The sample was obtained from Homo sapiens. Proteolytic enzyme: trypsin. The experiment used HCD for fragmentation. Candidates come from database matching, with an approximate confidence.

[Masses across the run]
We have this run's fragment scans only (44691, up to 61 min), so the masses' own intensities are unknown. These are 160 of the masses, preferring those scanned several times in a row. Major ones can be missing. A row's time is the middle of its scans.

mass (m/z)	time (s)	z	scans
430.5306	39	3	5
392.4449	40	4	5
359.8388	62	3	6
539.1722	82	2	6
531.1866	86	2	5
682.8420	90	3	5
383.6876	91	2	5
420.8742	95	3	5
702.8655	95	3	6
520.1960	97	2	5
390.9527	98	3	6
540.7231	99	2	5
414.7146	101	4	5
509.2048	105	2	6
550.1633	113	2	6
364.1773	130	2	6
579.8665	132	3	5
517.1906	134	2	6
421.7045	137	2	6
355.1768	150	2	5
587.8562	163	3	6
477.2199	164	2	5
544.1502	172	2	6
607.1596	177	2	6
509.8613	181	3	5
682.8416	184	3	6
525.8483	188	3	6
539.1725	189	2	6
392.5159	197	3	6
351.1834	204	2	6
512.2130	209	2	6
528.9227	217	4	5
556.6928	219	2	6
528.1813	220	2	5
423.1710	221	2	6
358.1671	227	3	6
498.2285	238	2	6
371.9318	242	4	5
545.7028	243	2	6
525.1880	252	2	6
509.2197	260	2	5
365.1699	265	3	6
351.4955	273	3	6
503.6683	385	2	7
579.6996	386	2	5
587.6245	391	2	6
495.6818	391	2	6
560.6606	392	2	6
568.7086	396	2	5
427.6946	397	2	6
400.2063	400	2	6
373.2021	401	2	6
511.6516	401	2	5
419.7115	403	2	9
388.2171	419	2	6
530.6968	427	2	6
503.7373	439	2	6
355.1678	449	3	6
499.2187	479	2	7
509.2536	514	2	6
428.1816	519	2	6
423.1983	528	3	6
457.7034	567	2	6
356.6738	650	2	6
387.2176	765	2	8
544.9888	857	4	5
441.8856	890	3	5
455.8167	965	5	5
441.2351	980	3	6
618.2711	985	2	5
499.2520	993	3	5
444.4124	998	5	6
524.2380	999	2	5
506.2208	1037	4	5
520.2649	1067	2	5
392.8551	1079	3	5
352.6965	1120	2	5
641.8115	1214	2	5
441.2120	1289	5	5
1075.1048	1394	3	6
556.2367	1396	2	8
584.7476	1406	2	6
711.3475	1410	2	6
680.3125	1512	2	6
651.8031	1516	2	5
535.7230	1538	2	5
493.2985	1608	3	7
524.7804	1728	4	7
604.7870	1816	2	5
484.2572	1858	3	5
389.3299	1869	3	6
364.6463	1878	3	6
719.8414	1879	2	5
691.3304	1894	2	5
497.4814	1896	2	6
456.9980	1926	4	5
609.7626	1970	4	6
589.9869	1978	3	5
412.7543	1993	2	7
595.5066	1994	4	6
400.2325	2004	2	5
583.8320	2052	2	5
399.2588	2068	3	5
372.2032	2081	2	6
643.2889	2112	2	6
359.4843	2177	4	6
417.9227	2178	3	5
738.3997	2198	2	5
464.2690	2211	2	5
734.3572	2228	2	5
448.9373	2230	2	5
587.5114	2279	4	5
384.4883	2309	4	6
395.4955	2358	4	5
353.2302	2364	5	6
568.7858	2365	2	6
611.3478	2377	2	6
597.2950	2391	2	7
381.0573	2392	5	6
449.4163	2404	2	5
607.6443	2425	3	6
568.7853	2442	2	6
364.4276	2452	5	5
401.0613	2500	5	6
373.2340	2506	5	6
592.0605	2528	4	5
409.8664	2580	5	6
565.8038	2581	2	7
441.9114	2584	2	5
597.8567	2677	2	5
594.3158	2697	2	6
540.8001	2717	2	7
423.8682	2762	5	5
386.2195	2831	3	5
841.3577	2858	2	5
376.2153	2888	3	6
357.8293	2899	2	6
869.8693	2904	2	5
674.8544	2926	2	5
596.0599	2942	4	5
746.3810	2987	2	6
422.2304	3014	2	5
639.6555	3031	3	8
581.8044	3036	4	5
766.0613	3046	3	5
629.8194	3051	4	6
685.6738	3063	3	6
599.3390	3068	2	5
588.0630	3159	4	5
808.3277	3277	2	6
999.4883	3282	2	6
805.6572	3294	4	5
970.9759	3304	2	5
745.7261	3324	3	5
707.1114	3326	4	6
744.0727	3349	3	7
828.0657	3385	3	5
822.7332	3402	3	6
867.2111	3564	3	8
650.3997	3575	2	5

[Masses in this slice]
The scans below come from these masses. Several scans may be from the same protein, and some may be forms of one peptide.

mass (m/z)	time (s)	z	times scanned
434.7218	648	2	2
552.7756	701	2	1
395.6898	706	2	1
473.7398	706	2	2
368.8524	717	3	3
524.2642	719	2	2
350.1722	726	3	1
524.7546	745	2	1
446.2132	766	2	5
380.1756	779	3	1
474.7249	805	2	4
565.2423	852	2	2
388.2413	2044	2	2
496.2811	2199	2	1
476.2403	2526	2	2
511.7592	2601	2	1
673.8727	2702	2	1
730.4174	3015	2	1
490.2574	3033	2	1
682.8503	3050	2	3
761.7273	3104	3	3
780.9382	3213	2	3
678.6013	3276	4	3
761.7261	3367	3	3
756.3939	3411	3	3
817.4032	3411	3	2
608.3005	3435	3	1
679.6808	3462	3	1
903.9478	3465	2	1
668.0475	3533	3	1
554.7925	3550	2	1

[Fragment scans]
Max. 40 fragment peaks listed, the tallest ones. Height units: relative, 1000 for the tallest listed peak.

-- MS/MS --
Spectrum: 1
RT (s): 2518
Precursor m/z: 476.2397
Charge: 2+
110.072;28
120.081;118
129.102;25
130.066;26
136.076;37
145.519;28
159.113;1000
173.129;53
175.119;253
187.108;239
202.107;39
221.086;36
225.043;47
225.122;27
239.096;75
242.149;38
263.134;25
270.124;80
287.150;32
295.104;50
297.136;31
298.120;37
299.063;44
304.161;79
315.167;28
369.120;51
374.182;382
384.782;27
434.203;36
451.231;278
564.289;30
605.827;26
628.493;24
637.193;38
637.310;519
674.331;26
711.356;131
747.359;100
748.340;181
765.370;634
Fragment assignments:
- 175.119: y1
- 304.161: y2
- 451.231: y3
- 637.310: y4
- 765.370: y5
- 187.108: b2
- 315.167: b3
- 434.203: y3-NH3
- 747.359: y5-H2O
- 748.340: y5-NH3
- 374.182: y5-H2O²⁺
- 159.113: a2
- 120.081: imm F
Leading candidate: SVQWFER (prob. 0.99)

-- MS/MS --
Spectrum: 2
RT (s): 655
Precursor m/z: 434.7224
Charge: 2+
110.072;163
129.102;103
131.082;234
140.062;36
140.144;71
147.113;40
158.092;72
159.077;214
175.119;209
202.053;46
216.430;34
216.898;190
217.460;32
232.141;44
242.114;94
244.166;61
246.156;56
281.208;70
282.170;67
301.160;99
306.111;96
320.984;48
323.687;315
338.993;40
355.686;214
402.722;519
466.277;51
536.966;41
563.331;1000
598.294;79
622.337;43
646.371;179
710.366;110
Fragment assignments:
- 175.119: y1
- 466.277: y3
- 563.331: y4
- 282.170: y4²⁺
- 710.366: y5
- 355.686: y5²⁺
- 159.077: b2
- 306.111: b3
- 158.092: y1-NH3
- 646.371: y5-CH4SO
- 323.687: y5-CH4SO²⁺
- 242.114: b3-CH4SO
- 131.082: a2
- 402.722: precursor-CH4SO²⁺
Leading candidate: SAM[Oxidation]PYKR (prob. 0.95)

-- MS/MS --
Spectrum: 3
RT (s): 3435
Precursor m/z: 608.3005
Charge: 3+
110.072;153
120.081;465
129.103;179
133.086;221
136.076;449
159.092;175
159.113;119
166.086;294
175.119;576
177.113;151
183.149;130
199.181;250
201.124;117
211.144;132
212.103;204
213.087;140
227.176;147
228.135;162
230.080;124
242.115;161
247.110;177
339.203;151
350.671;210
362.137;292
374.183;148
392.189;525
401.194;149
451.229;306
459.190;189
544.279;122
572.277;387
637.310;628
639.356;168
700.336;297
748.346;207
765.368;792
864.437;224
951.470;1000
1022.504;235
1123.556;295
Against scan 1, this peptide measures about 871.41 Da heavier. Recurring here: that scan's y1, y3, y4 and y5.
Fragment assignments:
- 175.119: y1
- 451.229: y3
- 637.310: y4
- 765.368: y5
- 864.437: y6
- 951.470: y7
- 1022.504: y8
- 1123.556: y9
- 247.110: b2
- 362.137: b3
- 459.190: b4
- 572.277: b5
- 700.336: b6
- 748.346: y5-NH3
- 374.183: y5-H2O²⁺
- 544.279: a5
- 183.149: int PL-CO
- 211.144: int PL
- 213.087: int DP
- 228.135: int VQ
- 339.203: int PLQ
- 120.081: imm F
- 159.092: imm W
Leading candidate: VM[Oxidation]DPLQTASVQWFER (prob. 0.99)

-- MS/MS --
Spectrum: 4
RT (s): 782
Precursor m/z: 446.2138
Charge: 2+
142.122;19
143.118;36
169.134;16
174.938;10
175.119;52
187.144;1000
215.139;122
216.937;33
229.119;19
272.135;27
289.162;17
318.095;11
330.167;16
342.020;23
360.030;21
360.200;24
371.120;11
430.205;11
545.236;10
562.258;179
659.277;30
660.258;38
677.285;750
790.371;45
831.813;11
Fragment assignments:
- 175.119: y1
- 289.162: y2
- 360.200: y3
- 562.258: y5
- 677.285: y6
- 790.371: y7
- 215.139: b2
- 330.167: b3
- 272.135: y2-NH3
- 430.205: y4-NH3
- 545.236: y5-NH3
- 659.277: y6-H2O
- 660.258: y6-NH3
- 187.144: a2
- 229.119: int LD
- 318.095: int DDS
Leading candidate: TLDDSANR (prob. 0.99)

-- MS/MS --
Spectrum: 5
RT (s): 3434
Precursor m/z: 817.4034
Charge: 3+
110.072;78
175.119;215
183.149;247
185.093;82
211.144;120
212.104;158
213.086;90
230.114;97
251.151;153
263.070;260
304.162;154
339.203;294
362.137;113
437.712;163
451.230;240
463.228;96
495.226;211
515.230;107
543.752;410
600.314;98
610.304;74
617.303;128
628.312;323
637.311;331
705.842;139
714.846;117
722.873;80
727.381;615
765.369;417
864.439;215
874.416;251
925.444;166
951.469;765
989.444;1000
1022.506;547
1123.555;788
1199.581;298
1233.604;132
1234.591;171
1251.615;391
Against scan 3, the neutral mass is about 627.31 Da heavier. The peaks in common include that scan's y1, y3, y4, y5, y6, y7, y8 and y9. Moved by the same mass: scan 3's b2 to 874.416 (b7 here), b3 to 989.444 (b8 here), b5 to 1199.581 (b10 here).
Fragment assignments:
- 175.119: y1
- 304.162: y2
- 451.230: y3
- 637.311: y4
- 765.369: y5
- 864.439: y6
- 951.469: y7
- 1022.506: y8
- 1123.555: y9
- 1251.615: y10
- 251.151: b2
- 515.230: b4
- 628.312: b5
- 727.381: b6
- 874.416: b7
- 437.712: b7²⁺
- 989.444: b8
- 495.226: b8²⁺
- 543.752: b9²⁺
- 1199.581: b10
- 714.846: b12²⁺
- 1233.604: y10-H2O
- 1234.591: y10-NH3
- 617.303: y10-H2O²⁺
- 722.873: y12-NH3²⁺
- 610.304: b5-H2O
- 925.444: b8-CH4SO
- 705.842: b12-H2O²⁺
- 600.314: a5
- 183.149: int PL-CO
- 185.093: int DP-CO
- 211.144: int PL
- 212.104: int QT-H2O
- 213.086: int DP
- 230.114: int QT
- 263.070: int M[Oxidation]D
- 339.203: int PLQ
- 362.137: int VM[Oxidation]D
- 110.072: imm H
Leading candidate: HLM[Dioxidation]TLVM[Oxidation]DPLQTASVQWFER (prob. 0.90)

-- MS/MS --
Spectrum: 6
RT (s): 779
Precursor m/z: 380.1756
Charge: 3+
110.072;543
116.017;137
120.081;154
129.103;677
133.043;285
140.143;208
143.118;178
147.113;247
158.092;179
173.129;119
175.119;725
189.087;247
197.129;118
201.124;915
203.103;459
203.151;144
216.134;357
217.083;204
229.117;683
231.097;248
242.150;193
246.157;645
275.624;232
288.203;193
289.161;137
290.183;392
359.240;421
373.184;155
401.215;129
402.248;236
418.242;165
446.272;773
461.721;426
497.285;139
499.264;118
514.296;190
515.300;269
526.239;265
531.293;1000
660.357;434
Fragment assignments:
- 175.119: y1
- 246.157: y2
- 359.240: y3
- 446.272: y4
- 461.721: y7²⁺
- 526.239: y8²⁺
- 217.083: b2
- 373.184: b3
- 158.092: y1-NH3
- 189.087: a2
- 133.043: imm C(cam)
Leading candidate: SERC[Carbamidomethyl]C[Carbamidomethyl]SLAR (prob. 0.99)

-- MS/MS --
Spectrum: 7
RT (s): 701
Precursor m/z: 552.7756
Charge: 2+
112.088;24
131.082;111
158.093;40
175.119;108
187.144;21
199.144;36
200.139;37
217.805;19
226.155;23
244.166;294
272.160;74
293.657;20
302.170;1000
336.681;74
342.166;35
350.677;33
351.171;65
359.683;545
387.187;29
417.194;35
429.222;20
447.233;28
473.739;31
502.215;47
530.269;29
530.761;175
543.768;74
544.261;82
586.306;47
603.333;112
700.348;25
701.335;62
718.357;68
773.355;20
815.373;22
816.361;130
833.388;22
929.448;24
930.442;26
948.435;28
Fragment assignments:
- 175.119: y1
- 603.333: y5
- 302.170: y5²⁺
- 718.357: y6
- 359.683: y6²⁺
- 833.388: y7
- 417.194: y7²⁺
- 473.739: y8²⁺
- 272.160: b2
- 387.187: b3
- 502.215: b4
- 158.093: y1-NH3
- 586.306: y5-NH3
- 293.657: y5-NH3²⁺
- 700.348: y6-H2O
- 701.335: y6-NH3
- 350.677: y6-H2O²⁺
- 351.171: y6-NH3²⁺
- 815.373: y7-H2O
- 816.361: y7-NH3
- 929.448: y8-NH3
- 131.082: a1
- 244.166: a2
- 543.768: precursor-H2O²⁺
- 544.261: precursor-NH3²⁺
- 429.222: int SANR
- 112.088: imm R-NH3
Leading candidate: [Carbamidomethyl]-TLDDSANRR (prob. 0.85)

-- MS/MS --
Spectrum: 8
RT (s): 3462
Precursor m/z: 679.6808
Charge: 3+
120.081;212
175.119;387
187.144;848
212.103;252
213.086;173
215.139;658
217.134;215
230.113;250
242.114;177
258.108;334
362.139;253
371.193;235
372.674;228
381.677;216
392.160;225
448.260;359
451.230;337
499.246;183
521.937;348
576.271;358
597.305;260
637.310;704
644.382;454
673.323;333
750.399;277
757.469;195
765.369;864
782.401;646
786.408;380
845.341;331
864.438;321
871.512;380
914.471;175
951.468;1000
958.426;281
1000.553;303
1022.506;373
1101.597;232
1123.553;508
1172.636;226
Compared with scan 3, this peptide measures about 214.14 Da heavier. Recurring here: scan 3's y1, y3, y4, y5, y6, y7, y8 and y9. Moved by the same mass: that scan's b3 to 576.271 (b5 here), b4 to 673.323 (b6 here), b5 to 786.408 (b7 here), b6 to 914.471 (b8 here).
Fragment assignments:
- 175.119: y1
- 451.230: y3
- 637.310: y4
- 765.369: y5
- 864.438: y6
- 951.468: y7
- 1022.506: y8
- 1123.553: y9
- 215.139: b2
- 576.271: b5
- 673.323: b6
- 786.408: b7
- 914.471: b8
- 187.144: a2
- 212.103: int QT-H2O
- 213.086: int DP
- 230.113: int QT
- 362.139: int VM[Oxidation]D
- 120.081: imm F
Leading candidate: TLVM[Oxidation]DPLQTASVQWFER (prob. 0.99)

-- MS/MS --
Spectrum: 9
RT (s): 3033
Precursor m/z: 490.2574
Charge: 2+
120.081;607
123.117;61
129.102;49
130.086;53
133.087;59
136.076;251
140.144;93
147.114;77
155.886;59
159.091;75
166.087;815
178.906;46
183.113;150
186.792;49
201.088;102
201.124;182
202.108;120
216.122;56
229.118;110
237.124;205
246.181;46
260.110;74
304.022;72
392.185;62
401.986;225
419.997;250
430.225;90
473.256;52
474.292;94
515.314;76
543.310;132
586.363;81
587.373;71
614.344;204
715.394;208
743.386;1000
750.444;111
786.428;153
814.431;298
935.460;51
Fragment assignments:
- 166.087: y1
- 237.124: y2
- 430.225: b3
- 543.310: b4
- 614.344: b5
- 743.386: b6
- 814.431: b7
- 515.314: a4
- 715.394: a6
- 786.428: a7
- 201.088: int AE
- 120.081: imm F
Leading candidate: RIC[Carbamidomethyl]LAEAF (prob. 0.98)

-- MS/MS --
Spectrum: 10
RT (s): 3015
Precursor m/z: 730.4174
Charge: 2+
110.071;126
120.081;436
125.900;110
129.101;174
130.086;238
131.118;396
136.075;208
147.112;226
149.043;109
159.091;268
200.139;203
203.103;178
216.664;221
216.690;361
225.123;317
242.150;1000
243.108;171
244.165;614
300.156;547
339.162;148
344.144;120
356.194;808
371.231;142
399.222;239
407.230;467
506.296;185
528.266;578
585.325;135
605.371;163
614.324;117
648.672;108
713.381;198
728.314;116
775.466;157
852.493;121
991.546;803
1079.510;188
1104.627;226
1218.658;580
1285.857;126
Fragment assignments:
- 147.112: y1
- 244.165: y2
- 407.230: y3
- 506.296: y4
- 605.371: y5
- 775.466: y7
- 991.546: y9
- 1104.627: y10
- 1218.658: y11
- 242.150: b2
- 356.194: b3
- 129.101: y1-H2O
- 130.086: y1-NH3
- 225.123: b2-NH3
- 339.162: b3-NH3
- 243.108: int QN
- 300.156: int EGL
- 399.222: int EGLV
- 136.075: imm Y
Leading candidate: LQNISEGLVVYPK (prob. 0.99)

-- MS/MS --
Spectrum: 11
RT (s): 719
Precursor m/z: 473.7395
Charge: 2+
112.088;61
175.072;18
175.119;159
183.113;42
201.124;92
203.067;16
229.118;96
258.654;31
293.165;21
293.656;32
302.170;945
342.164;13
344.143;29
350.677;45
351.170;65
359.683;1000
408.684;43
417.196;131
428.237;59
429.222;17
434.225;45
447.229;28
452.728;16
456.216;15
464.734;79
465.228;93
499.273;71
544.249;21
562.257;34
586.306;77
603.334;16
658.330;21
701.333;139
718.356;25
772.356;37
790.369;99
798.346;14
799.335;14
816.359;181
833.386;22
Compared with scan 7, this peptide measures about 158.07 Da lighter. Shared peaks include scan 7's y1, y5, y5²⁺, y6, y6²⁺, y7 and y7²⁺. Shifted by that mass: scan 7's b3 to 229.118 (b2 here), b4 to 344.143 (b3 here).
Fragment assignments:
- 175.119: y1
- 258.654: y4²⁺
- 603.334: y5
- 302.170: y5²⁺
- 718.356: y6
- 359.683: y6²⁺
- 833.386: y7
- 417.196: y7²⁺
- 229.118: b2
- 344.143: b3
- 772.356: b7
- 428.237: y3-NH3
- 499.273: y4-NH3
- 586.306: y5-NH3
- 293.165: y5-H2O²⁺
- 293.656: y5-NH3²⁺
- 701.333: y6-NH3
- 350.677: y6-H2O²⁺
- 351.170: y6-NH3²⁺
- 816.359: y7-NH3
- 408.684: y7-NH3²⁺
- 201.124: a2
- 464.734: precursor-H2O²⁺
- 465.228: precursor-NH3²⁺
- 175.072: int DS-CO
- 203.067: int DS
- 429.222: int SANR
- 112.088: imm R-NH3
Leading candidate: LDDSANRR (prob. 0.99)

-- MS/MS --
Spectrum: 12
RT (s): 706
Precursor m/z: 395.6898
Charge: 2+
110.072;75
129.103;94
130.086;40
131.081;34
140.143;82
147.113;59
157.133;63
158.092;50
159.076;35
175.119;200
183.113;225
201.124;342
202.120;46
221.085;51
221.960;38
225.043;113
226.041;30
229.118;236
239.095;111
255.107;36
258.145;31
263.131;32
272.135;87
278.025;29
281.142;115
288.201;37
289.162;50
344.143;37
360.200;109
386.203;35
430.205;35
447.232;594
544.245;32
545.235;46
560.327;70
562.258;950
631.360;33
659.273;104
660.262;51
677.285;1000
Relative to scan 4, the neutral mass is about 101.05 Da lighter. Shared peaks include that scan's y1, y2, y3, y5 and y6. Moved by the same mass: scan 4's b3 to 229.118 (b2 here).
Fragment assignments:
- 175.119: y1
- 289.162: y2
- 360.200: y3
- 447.232: y4
- 562.258: y5
- 677.285: y6
- 229.118: b2
- 344.143: b3
- 158.092: y1-NH3
- 272.135: y2-NH3
- 430.205: y4-NH3
- 544.245: y5-H2O
- 545.235: y5-NH3
- 659.273: y6-H2O
- 660.262: y6-NH3
- 201.124: a2
- 131.081: int SA-CO
- 159.076: int SA
Leading candidate: LDDSANR (prob. 0.99)

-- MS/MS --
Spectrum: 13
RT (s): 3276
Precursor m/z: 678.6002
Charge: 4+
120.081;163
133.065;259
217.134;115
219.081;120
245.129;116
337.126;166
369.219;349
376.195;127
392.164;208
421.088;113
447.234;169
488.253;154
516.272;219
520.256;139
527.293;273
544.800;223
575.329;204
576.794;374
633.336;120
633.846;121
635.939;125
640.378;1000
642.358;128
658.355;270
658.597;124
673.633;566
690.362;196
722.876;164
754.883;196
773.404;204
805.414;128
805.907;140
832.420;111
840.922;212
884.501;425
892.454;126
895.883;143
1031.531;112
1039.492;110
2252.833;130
Fragment assignments:
- 376.195: y4
- 447.234: y5
- 575.329: y6
- 1039.492: y10
- 520.256: y10²⁺
- 576.794: y11²⁺
- 633.336: y12²⁺
- 690.362: y13²⁺
- 754.883: y14²⁺
- 805.414: y15²⁺
- 840.922: y16²⁺
- 527.293: b4
- 640.378: b5
- 369.219: b6²⁺
- 884.501: b7
- 1031.531: b8
- 516.272: b8²⁺
- 832.420: y16-NH3²⁺
- 217.134: int PF-CO
- 219.081: int M[Oxidation]A
- 245.129: int PF
- 392.164: int PFM[Oxidation]
- 120.081: imm F
Leading candidate: IRQELPFM[Oxidation]ATENIIMAM[Dioxidation]VKAGGSR (prob. 0.55); IRQELPFM[Oxidation]ATENIIM[Dioxidation]AMVKAGGSR (prob. 0.30)

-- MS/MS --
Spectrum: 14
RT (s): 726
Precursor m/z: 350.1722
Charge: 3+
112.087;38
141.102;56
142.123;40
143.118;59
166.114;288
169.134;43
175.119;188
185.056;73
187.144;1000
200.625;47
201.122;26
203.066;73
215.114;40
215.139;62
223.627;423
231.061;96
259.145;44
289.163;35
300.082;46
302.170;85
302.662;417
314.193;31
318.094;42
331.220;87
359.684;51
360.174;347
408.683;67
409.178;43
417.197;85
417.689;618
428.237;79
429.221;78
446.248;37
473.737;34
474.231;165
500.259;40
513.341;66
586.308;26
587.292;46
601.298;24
Compared with scan 4, the neutral mass is about 157.08 Da heavier. The peaks in common include scan 4's b2 and y1. Shifted by that mass: that scan's y2 to 446.248 (y3 here).
Fragment assignments:
- 175.119: y1
- 331.220: y2
- 166.114: y2²⁺
- 446.248: y3
- 223.627: y3²⁺
- 259.145: y4²⁺
- 302.662: y5²⁺
- 360.174: y6²⁺
- 417.689: y7²⁺
- 474.231: y8²⁺
- 215.139: b2
- 314.193: y2-NH3
- 428.237: y3-H2O
- 429.221: y3-NH3
- 215.114: y3-NH3²⁺
- 500.259: y4-NH3
- 586.308: y5-H2O
- 587.292: y5-NH3
- 408.683: y7-H2O²⁺
- 409.178: y7-NH3²⁺
- 187.144: a2
- 302.170: a3
- 185.056: int DS-H2O
- 203.066: int DS
- 231.061: int DD
- 300.082: int DDS-H2O
- 318.094: int DDS
- 112.087: imm R-NH3
Leading candidate: TLDDSAN[Deamidated]RR (prob. 0.99)

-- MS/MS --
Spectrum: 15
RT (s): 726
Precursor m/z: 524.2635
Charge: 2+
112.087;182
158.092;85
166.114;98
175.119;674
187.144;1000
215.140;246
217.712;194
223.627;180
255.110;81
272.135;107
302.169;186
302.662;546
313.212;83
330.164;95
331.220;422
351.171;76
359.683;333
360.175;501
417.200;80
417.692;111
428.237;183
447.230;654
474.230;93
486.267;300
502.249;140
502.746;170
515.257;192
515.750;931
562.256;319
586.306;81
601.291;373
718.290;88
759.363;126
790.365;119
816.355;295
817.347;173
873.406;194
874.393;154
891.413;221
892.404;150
Compared with scan 4, the neutral mass is about 156.10 Da heavier. Shared peaks include that scan's y1, y5 and y7. Shifted by that mass: that scan's b3 to 486.267 (b4 here).
Fragment assignments:
- 175.119: y1
- 447.230: y4
- 562.256: y5
- 790.365: y7
- 891.413: y8
- 486.267: b4
- 601.291: b5
- 759.363: b7
- 873.406: b8
- 158.092: y1-NH3
- 272.135: y2-NH3
- 874.393: y8-NH3
- 515.257: precursor-H2O²⁺
- 515.750: precursor-NH3²⁺
- 187.144: int TL-CO
- 215.140: int TL
- 330.164: int TLD
- 112.087: imm R-NH3
Leading candidate: RTLDDSANR (prob. 0.99)

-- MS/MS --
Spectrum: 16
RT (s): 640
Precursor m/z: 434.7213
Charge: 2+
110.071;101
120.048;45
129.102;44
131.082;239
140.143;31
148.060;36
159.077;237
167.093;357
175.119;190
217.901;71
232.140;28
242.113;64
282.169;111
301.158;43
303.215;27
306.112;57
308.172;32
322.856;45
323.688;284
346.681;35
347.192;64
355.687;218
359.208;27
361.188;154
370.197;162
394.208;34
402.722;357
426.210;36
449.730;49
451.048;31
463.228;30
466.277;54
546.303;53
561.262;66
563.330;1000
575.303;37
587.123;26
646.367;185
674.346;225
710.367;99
The same precursor as scan 2 and at about the same time. Recurring here: scan 2's b2, b3, y1, y3, y4, y4²⁺, y5 and y5²⁺.
Fragment assignments:
- 175.119: y1
- 303.215: y2
- 466.277: y3
- 563.330: y4
- 282.169: y4²⁺
- 710.367: y5
- 355.687: y5²⁺
- 159.077: b2
- 306.112: b3
- 546.303: y4-NH3
- 646.367: y5-CH4SO
- 323.688: y5-CH4SO²⁺
- 242.113: b3-CH4SO
- 131.082: a2
- 402.722: precursor-CH4SO²⁺
- 426.210: precursor-NH3²⁺
Leading candidate: SAM[Oxidation]PYKR (prob. 0.99)

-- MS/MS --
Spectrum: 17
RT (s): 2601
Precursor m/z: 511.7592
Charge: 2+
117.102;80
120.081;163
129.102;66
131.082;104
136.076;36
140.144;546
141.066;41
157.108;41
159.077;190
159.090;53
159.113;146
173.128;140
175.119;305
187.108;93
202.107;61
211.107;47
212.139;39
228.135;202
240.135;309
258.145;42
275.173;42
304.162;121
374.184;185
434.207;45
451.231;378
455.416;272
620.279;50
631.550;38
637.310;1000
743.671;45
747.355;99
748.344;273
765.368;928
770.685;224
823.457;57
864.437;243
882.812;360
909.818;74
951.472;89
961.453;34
Against scan 1, this peptide measures about 71.04 Da heavier. Recurring here: that scan's y1, y2, y3, y4 and y5. Shifted by that mass: that scan's b2 to 258.145 (b3 here).
Fragment assignments:
- 175.119: y1
- 304.162: y2
- 451.231: y3
- 637.310: y4
- 765.368: y5
- 864.437: y6
- 951.472: y7
- 159.077: b2
- 258.145: b3
- 157.108: y1-H2O
- 434.207: y3-NH3
- 620.279: y4-NH3
- 747.355: y5-H2O
- 748.344: y5-NH3
- 374.184: y5-H2O²⁺
- 141.066: b2-H2O
- 240.135: b3-H2O
- 131.082: a2
- 159.113: int SV-CO
- 187.108: int SV
- 228.135: int VQ
- 120.081: imm F
- 159.090: imm W
Leading candidate: ASVQWFER (prob. 0.99)

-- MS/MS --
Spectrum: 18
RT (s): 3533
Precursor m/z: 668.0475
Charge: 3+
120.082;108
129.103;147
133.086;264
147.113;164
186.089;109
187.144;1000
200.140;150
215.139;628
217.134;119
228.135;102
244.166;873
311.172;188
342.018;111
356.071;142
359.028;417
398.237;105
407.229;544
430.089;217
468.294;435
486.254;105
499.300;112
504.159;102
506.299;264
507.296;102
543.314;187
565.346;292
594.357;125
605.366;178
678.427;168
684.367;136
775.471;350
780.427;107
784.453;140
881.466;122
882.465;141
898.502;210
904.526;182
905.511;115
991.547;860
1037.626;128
Relative to scan 10, this peptide measures about 542.30 Da heavier. Recurring here: scan 10's y1, y2, y3, y4, y5, y7 and y9. Shifted by that mass: scan 10's b2 to 784.453 (b7 here), b3 to 898.502 (b8 here).
Fragment assignments:
- 147.113: y1
- 244.166: y2
- 407.229: y3
- 506.299: y4
- 605.366: y5
- 775.471: y7
- 991.547: y9
- 215.139: b2
- 543.314: b5
- 784.453: b7
- 898.502: b8
- 129.103: y1-H2O
- 881.466: b8-NH3
- 187.144: a2
- 200.140: int LN-CO
- 228.135: int LN
Leading candidate: TILNTLQNISEGLVVYPK (prob. 0.99)

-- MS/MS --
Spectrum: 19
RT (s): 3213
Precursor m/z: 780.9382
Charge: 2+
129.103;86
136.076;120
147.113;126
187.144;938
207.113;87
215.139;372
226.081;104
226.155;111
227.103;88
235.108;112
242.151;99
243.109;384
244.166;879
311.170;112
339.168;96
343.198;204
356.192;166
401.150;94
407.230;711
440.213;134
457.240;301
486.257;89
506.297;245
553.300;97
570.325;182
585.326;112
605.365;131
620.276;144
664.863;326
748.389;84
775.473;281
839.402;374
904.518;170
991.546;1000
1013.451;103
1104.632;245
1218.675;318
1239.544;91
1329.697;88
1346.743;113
Relative to scan 10, this peptide measures about 101.04 Da heavier. Shared peaks include scan 10's y2, y3, y4, y5, y7, y9, y10 and y11. Moved by the same mass: scan 10's b2 to 343.198 (b3 here), b3 to 457.240 (b4 here).
Fragment assignments:
- 147.113: y1
- 244.166: y2
- 407.230: y3
- 506.297: y4
- 605.365: y5
- 775.473: y7
- 904.518: y8
- 991.546: y9
- 1104.632: y10
- 1218.675: y11
- 1346.743: y12
- 215.139: b2
- 343.198: b3
- 457.240: b4
- 570.325: b5
- 129.103: y1-H2O
- 226.155: y2-H2O
- 1329.697: y12-NH3
- 664.863: y12-H2O²⁺
- 440.213: b4-NH3
- 553.300: b5-NH3
- 187.144: a2
- 242.151: int LQ
- 243.109: int QN
- 356.192: int LQN
- 136.076: imm Y
Leading candidate: TLQNISEGLVVYPK (prob. 0.99)

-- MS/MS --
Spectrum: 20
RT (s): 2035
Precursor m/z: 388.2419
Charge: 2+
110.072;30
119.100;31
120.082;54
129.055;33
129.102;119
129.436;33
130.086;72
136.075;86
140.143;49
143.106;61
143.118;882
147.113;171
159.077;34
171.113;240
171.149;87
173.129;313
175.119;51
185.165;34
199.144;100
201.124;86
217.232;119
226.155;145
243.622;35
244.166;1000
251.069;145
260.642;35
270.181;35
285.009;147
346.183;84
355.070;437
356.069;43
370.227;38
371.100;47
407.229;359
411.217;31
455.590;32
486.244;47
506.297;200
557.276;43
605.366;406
Relative to scan 10, the neutral mass is about 684.35 Da lighter. Recurring here: scan 10's y1, y2, y3, y4 and y5.
Fragment assignments:
- 147.113: y1
- 244.166: y2
- 407.229: y3
- 506.297: y4
- 605.366: y5
- 171.113: b2
- 270.181: b3
- 129.102: y1-H2O
- 130.086: y1-NH3
- 226.155: y2-H2O
- 143.118: a2
- 171.149: int VV-CO
- 199.144: int VV
- 136.075: imm Y
Leading candidate: GLVVYPK (prob. 0.99)

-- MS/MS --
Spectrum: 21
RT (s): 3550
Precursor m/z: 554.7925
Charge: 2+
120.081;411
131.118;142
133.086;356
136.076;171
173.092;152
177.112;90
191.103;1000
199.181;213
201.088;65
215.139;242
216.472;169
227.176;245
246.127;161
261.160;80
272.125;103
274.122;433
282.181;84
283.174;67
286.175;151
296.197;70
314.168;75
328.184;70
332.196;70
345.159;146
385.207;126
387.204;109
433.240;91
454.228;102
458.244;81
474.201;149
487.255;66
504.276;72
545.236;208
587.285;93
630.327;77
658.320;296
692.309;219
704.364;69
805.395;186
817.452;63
Fragment assignments:
- 191.103: y2
- 274.122: b2
- 387.204: b3
- 458.244: b4
- 587.285: b5
- 658.320: b6
- 805.395: b7
- 173.092: y2-H2O
- 286.175: y3-H2O
- 433.240: y4-H2O
- 504.276: y5-H2O
- 704.364: y7-H2O
- 817.452: y8-H2O
- 246.127: a2
- 630.327: a6
- 201.088: int AE
- 215.139: int LT
- 261.160: int FL
- 272.125: int AEA
- 314.168: int LAE
- 332.196: int AFL
- 345.159: int C[Carbamidomethyl]LA
- 385.207: int LAEA
- 474.201: int C[Carbamidomethyl]LAE
- 120.081: imm F
Leading candidate: IC[Carbamidomethyl]LAEAFLTA (prob. 0.99)

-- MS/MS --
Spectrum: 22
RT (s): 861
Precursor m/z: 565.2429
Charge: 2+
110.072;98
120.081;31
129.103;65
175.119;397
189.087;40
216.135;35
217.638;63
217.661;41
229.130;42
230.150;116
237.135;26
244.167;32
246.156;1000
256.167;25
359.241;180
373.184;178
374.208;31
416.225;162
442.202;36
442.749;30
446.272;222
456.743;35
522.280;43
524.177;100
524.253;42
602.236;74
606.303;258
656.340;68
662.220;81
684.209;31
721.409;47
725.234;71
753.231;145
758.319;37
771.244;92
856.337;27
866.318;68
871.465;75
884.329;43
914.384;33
Against scan 6, the neutral mass is about 9.03 Da lighter. The peaks in common include scan 6's b3, y1, y2, y3 and y4.
Fragment assignments:
- 175.119: y1
- 246.156: y2
- 359.241: y3
- 446.272: y4
- 606.303: y5
- 373.184: b3
- 524.177: b4
- 684.209: b5
- 771.244: b6
- 884.329: b7
- 229.130: y2-NH3
- 753.231: b6-H2O
- 866.318: b7-H2O
- 189.087: a2
Leading candidate: SERC[Trioxidation]C[Carbamidomethyl]SLAR (prob. 0.90)

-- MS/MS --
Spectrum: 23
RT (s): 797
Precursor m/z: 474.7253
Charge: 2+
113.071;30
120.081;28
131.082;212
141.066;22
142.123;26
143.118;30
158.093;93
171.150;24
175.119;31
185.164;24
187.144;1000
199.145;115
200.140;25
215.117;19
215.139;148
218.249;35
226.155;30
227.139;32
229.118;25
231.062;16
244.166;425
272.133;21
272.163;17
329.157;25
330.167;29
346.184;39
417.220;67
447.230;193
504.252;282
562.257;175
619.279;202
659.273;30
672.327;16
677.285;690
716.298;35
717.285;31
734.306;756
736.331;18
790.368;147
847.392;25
Fragment assignments: none made
Leading candidate: not identified

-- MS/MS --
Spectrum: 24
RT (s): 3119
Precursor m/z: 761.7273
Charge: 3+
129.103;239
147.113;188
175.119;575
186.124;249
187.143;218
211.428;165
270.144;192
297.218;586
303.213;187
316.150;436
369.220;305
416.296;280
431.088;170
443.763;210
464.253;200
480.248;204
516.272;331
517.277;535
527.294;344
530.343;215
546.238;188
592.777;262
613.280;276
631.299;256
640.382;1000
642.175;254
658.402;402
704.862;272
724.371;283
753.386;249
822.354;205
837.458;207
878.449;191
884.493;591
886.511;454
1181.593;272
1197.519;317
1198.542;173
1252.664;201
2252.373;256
Fragment assignments:
- 147.113: y1
- 480.248: y4
- 724.371: y6
- 837.458: y7
- 1181.593: y10
- 527.294: b4
- 640.382: b5
- 369.220: b6²⁺
- 884.493: b7
- 516.272: b8²⁺
- 129.103: y1-H2O
Leading candidate: IRQELPFM[Oxidation]ATENIIMAM[Dioxidation]VK (prob. 0.85)

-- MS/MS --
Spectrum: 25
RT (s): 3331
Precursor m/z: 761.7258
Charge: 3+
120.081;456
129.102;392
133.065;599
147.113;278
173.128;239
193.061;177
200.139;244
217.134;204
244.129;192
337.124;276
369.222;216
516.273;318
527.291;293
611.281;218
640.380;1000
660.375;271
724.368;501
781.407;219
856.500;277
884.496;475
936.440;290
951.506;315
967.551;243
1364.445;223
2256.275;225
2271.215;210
Fragment assignments:
- 147.113: y1
- 611.281: y5
- 724.368: y6
- 951.506: y8
- 527.291: b4
- 640.380: b5
- 369.222: b6²⁺
- 884.496: b7
- 516.273: b8²⁺
- 129.102: y1-H2O
- 120.081: imm F
Leading candidate: IRQELPFM[Oxidation]ATENIIMAM[Dioxidation]VK (prob. 0.45); IRQELPFM[Oxidation]ATENIIM[Dioxidation]AMVK (prob. 0.40)

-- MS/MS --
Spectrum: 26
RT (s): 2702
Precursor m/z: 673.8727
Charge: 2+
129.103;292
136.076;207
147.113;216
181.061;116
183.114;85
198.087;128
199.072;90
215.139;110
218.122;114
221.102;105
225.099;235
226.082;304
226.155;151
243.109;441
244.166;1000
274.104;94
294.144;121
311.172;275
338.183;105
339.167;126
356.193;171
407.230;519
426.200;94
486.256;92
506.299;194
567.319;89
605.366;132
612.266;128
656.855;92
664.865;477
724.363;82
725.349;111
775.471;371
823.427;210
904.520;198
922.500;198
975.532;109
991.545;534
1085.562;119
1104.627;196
Compared with scan 10, the neutral mass is about 113.09 Da lighter. Shared peaks include that scan's y1, y2, y3, y4, y5, y7, y9 and y10. Shifted by that mass: that scan's b3 to 243.109 (b2 here).
Fragment assignments:
- 147.113: y1
- 244.166: y2
- 407.230: y3
- 506.299: y4
- 605.366: y5
- 775.471: y7
- 904.520: y8
- 991.545: y9
- 1104.627: y10
- 243.109: b2
- 356.193: b3
- 129.103: y1-H2O
- 226.155: y2-H2O
- 225.099: b2-H2O
- 226.082: b2-NH3
- 338.183: b3-H2O
- 339.167: b3-NH3
- 426.200: b4-NH3
- 612.266: b6-NH3
- 724.363: b7-H2O
- 725.349: b7-NH3
- 823.427: b8-H2O
- 922.500: b9-H2O
- 1085.562: b10-H2O
- 664.865: precursor-H2O²⁺
- 274.104: int SEG
- 136.076: imm Y
Leading candidate: QNISEGLVVYPK (prob. 0.99)

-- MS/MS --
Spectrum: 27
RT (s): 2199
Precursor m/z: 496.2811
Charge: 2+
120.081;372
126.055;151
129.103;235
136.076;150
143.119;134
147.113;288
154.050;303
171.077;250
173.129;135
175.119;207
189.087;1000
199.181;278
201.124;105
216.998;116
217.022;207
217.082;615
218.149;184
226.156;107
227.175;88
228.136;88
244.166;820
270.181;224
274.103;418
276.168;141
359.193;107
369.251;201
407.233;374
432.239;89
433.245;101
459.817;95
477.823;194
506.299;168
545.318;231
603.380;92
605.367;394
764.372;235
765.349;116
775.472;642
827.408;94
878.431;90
Relative to scan 20, this peptide measures about 216.08 Da heavier. Recurring here: scan 20's y1, y2, y3, y4 and y5.
Fragment assignments:
- 147.113: y1
- 244.166: y2
- 407.233: y3
- 506.299: y4
- 605.367: y5
- 775.472: y7
- 217.082: b2
- 274.103: b3
- 129.103: y1-H2O
- 226.156: y2-H2O
- 189.087: a2
- 270.181: int GLV
- 369.251: int GLVV
- 136.076: imm Y
Leading candidate: SEGLVVYPK (prob. 0.99)

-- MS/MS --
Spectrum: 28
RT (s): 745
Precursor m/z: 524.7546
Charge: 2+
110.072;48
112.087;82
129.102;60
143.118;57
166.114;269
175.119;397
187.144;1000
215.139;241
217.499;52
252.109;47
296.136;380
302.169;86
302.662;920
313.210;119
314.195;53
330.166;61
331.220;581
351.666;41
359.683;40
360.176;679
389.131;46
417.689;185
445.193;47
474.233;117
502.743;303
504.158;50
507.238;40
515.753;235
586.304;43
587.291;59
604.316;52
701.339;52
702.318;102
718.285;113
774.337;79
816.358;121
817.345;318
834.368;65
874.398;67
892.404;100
Same neutral mass as scan 14, in a different charge state and at about the same time. The peaks in common include that scan's b2, y1, y2, y5²⁺, y6²⁺, y7²⁺ and y8²⁺.
Fragment assignments:
- 175.119: y1
- 331.220: y2
- 604.316: y5
- 302.662: y5²⁺
- 360.176: y6²⁺
- 834.368: y7
- 417.689: y7²⁺
- 474.233: y8²⁺
- 215.139: b2
- 330.166: b3
- 445.193: b4
- 718.285: b7
- 874.398: b8
- 313.210: y2-H2O
- 314.195: y2-NH3
- 586.304: y5-H2O
- 587.291: y5-NH3
- 701.339: y6-H2O
- 702.318: y6-NH3
- 351.666: y6-NH3²⁺
- 816.358: y7-H2O
- 817.345: y7-NH3
- 187.144: a2
- 302.169: a3
- 515.753: precursor-H2O²⁺
- 389.131: int DDSA
- 112.087: imm R-NH3
Leading candidate: TLDDSAN[Deamidated]RR (prob. 0.99)

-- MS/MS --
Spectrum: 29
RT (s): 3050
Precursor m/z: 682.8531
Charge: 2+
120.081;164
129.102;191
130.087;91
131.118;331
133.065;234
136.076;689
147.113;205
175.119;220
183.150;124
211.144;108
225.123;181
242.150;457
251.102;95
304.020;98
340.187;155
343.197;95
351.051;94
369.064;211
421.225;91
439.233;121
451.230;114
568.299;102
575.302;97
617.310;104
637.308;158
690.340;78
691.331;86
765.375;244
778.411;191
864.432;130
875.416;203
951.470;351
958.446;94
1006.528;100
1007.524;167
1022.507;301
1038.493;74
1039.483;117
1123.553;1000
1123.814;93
Compared with scan 17, the neutral mass is about 342.19 Da heavier. The peaks in common include that scan's y1, y3, y4, y5, y6 and y7.
Fragment assignments:
- 175.119: y1
- 451.230: y3
- 637.308: y4
- 765.375: y5
- 864.432: y6
- 951.470: y7
- 1022.507: y8
- 1123.553: y9
- 242.150: b2
- 343.197: b3
- 617.310: y10-H2O²⁺
- 225.123: b2-NH3
- 120.081: imm F
Leading candidate: LQTASVQWFER (prob. 0.99)

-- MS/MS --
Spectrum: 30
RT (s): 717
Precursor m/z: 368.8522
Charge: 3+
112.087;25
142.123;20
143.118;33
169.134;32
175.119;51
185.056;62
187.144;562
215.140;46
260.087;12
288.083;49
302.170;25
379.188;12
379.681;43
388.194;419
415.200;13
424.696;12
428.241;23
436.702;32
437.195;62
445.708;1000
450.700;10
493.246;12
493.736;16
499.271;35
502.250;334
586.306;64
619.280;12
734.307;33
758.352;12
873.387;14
Against scan 14, the neutral mass is about 56.04 Da heavier. Shared peaks include that scan's b2 and y1. Moved by the same mass, divided by the ion's charge: that scan's y6²⁺ to 388.194, y7²⁺ to 445.708, y8²⁺ to 502.250.
Fragment assignments:
- 175.119: y1
- 302.170: y5²⁺
- 388.194: y6²⁺
- 445.708: y7²⁺
- 502.250: y8²⁺
- 215.140: b2
- 428.241: y3-NH3
- 499.271: y4-NH3
- 586.306: y5-NH3
- 758.352: y6-NH3
- 379.188: y6-H2O²⁺
- 379.681: y6-NH3²⁺
- 873.387: y7-NH3
- 436.702: y7-H2O²⁺
- 437.195: y7-NH3²⁺
- 493.246: y8-H2O²⁺
- 493.736: y8-NH3²⁺
- 187.144: a2
- 260.087: int D[Carbamidomethyl]S
- 288.083: int DD[Carbamidomethyl]
- 112.087: imm R-NH3
Leading candidate: TLDD[Carbamidomethyl]SANRR (prob. 0.75)

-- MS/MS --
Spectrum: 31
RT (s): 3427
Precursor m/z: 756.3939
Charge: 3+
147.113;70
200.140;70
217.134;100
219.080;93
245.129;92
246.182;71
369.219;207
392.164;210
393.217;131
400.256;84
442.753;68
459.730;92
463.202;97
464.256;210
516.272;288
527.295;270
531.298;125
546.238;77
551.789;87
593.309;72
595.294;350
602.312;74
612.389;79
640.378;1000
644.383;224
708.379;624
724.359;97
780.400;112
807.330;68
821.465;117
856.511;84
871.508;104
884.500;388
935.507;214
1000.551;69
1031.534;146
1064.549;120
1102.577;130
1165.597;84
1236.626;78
Relative to scan 24, the neutral mass is about 16.00 Da lighter. The peaks in common include scan 24's b4, b5, b6²⁺, b7, b8²⁺ and y1. Moved by the same mass: that scan's y4 to 464.256, y6 to 708.379, y7 to 821.465, y10 to 1165.597.
Fragment assignments:
- 147.113: y1
- 246.182: y2
- 393.217: y3
- 464.256: y4
- 595.294: y5
- 708.379: y6
- 821.465: y7
- 935.507: y8
- 1064.549: y9
- 1165.597: y10
- 1236.626: y11
- 527.295: b4
- 640.378: b5
- 369.219: b6²⁺
- 884.500: b7
- 442.753: b7²⁺
- 1031.534: b8
- 516.272: b8²⁺
- 1102.577: b9
- 551.789: b9²⁺
- 602.312: b10²⁺
- 780.400: b13²⁺
- 400.256: y4-CH4SO
- 531.298: y5-CH4SO
- 644.383: y6-CH4SO
- 871.508: y8-CH4SO
- 1000.551: y9-CH4SO
- 593.309: b10-H2O²⁺
- 856.511: a7
- 217.134: int PF-CO
- 219.080: int M[Oxidation]A
- 245.129: int PF
- 392.164: int PFM[Oxidation]
- 463.202: int PFM[Oxidation]A
Leading candidate: IRQELPFM[Oxidation]ATENIIMAM[Oxidation]VK (prob. 0.99)

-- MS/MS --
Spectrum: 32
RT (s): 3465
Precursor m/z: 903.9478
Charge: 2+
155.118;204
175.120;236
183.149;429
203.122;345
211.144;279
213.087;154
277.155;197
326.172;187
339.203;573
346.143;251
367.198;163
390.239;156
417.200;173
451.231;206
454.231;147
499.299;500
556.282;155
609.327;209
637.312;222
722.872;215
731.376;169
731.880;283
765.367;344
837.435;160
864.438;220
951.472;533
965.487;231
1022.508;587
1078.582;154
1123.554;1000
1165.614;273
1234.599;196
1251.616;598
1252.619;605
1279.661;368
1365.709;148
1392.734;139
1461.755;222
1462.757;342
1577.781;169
Against scan 3, the neutral mass is about 16.00 Da lighter. Shared peaks include that scan's y1, y3, y4, y5, y6, y7, y8 and y9. Moved by the same mass: scan 3's b3 to 346.143, b5 to 556.282.
Fragment assignments:
- 175.120: y1
- 451.231: y3
- 637.312: y4
- 765.367: y5
- 864.438: y6
- 951.472: y7
- 1022.508: y8
- 1123.554: y9
- 1251.616: y10
- 1461.755: y12
- 731.376: y12²⁺
- 346.143: b3
- 556.282: b5
- 1234.599: y10-NH3
- 722.872: y12-NH3²⁺
- 203.122: a2
- 183.149: int PL-CO
- 211.144: int PL
- 213.087: int DP
- 326.172: int DPL
- 339.203: int PLQ
- 454.231: int DPLQ
- 731.880: y12²⁺+i
- 1252.619: y10+i
- 1462.757: y12+i
Leading candidate: VMDPLQTASVQWFER (prob. 0.99)

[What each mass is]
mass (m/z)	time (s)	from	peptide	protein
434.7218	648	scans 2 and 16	SAM[Oxidation]PYKR	ADSL
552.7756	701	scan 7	[Carbamidomethyl]-TLDDSANRR	ADSL
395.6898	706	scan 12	LDDSANR	ADSL
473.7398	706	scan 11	LDDSANRR	ADSL
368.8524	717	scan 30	TLDD[Carbamidomethyl]SANRR (uncertain)	ADSL, if the peptide is right
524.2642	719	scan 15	RTLDDSANR	ADSL
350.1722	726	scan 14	TLDDSAN[Deamidated]RR	ADSL
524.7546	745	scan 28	TLDDSAN[Deamidated]RR	ADSL
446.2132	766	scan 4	TLDDSANR	ADSL
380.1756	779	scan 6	SERC[Carbamidomethyl]C[Carbamidomethyl]SLAR	ADSL
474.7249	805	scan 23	not assigned	-
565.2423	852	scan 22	SERC[Trioxidation]C[Carbamidomethyl]SLAR	ADSL
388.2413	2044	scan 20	GLVVYPK	ADSL
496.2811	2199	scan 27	SEGLVVYPK	ADSL
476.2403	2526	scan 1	SVQWFER	ADSL
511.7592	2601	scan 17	ASVQWFER	ADSL
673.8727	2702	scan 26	QNISEGLVVYPK	ADSL
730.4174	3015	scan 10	LQNISEGLVVYPK	ADSL
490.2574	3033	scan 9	RIC[Carbamidomethyl]LAEAF	ADSL
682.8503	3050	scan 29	LQTASVQWFER	ADSL
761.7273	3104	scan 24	IRQELPFM[Oxidation]ATENIIMAM[Dioxidation]VK	ADSL
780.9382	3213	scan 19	TLQNISEGLVVYPK	ADSL
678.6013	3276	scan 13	IRQELPFM[Oxidation]ATENIIMAM[Dioxidation]VKAGGSR (site uncertain)	ADSL
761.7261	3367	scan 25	IRQELPFM[Oxidation]ATENIIMAM[Dioxidation]VK (site uncertain)	ADSL
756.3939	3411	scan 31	IRQELPFM[Oxidation]ATENIIMAM[Oxidation]VK	ADSL
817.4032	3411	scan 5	HLM[Dioxidation]TLVM[Oxidation]DPLQTASVQWFER	ADSL
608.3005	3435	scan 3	VM[Oxidation]DPLQTASVQWFER	ADSL
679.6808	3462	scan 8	TLVM[Oxidation]DPLQTASVQWFER	ADSL
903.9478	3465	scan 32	VMDPLQTASVQWFER	ADSL
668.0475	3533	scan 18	TILNTLQNISEGLVVYPK	ADSL
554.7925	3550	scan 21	IC[Carbamidomethyl]LAEAFLTA	ADSL

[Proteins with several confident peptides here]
- Scans 1, 2, 3, 4, 5, 6, 7, 8, 9, 10, 11, 12, 13, 14, 15, 16, 17, 18, 19, 20, 21, 22, 24, 25, 26, 27, 28, 29, 31 and 32: 23 peptides of Adenylosuccinate lyase (ADSL, P30566). These scans cover residues 290-296, 301-348, 350-367 and 373-396 of its 484 residues. Scan 30 may belong here too.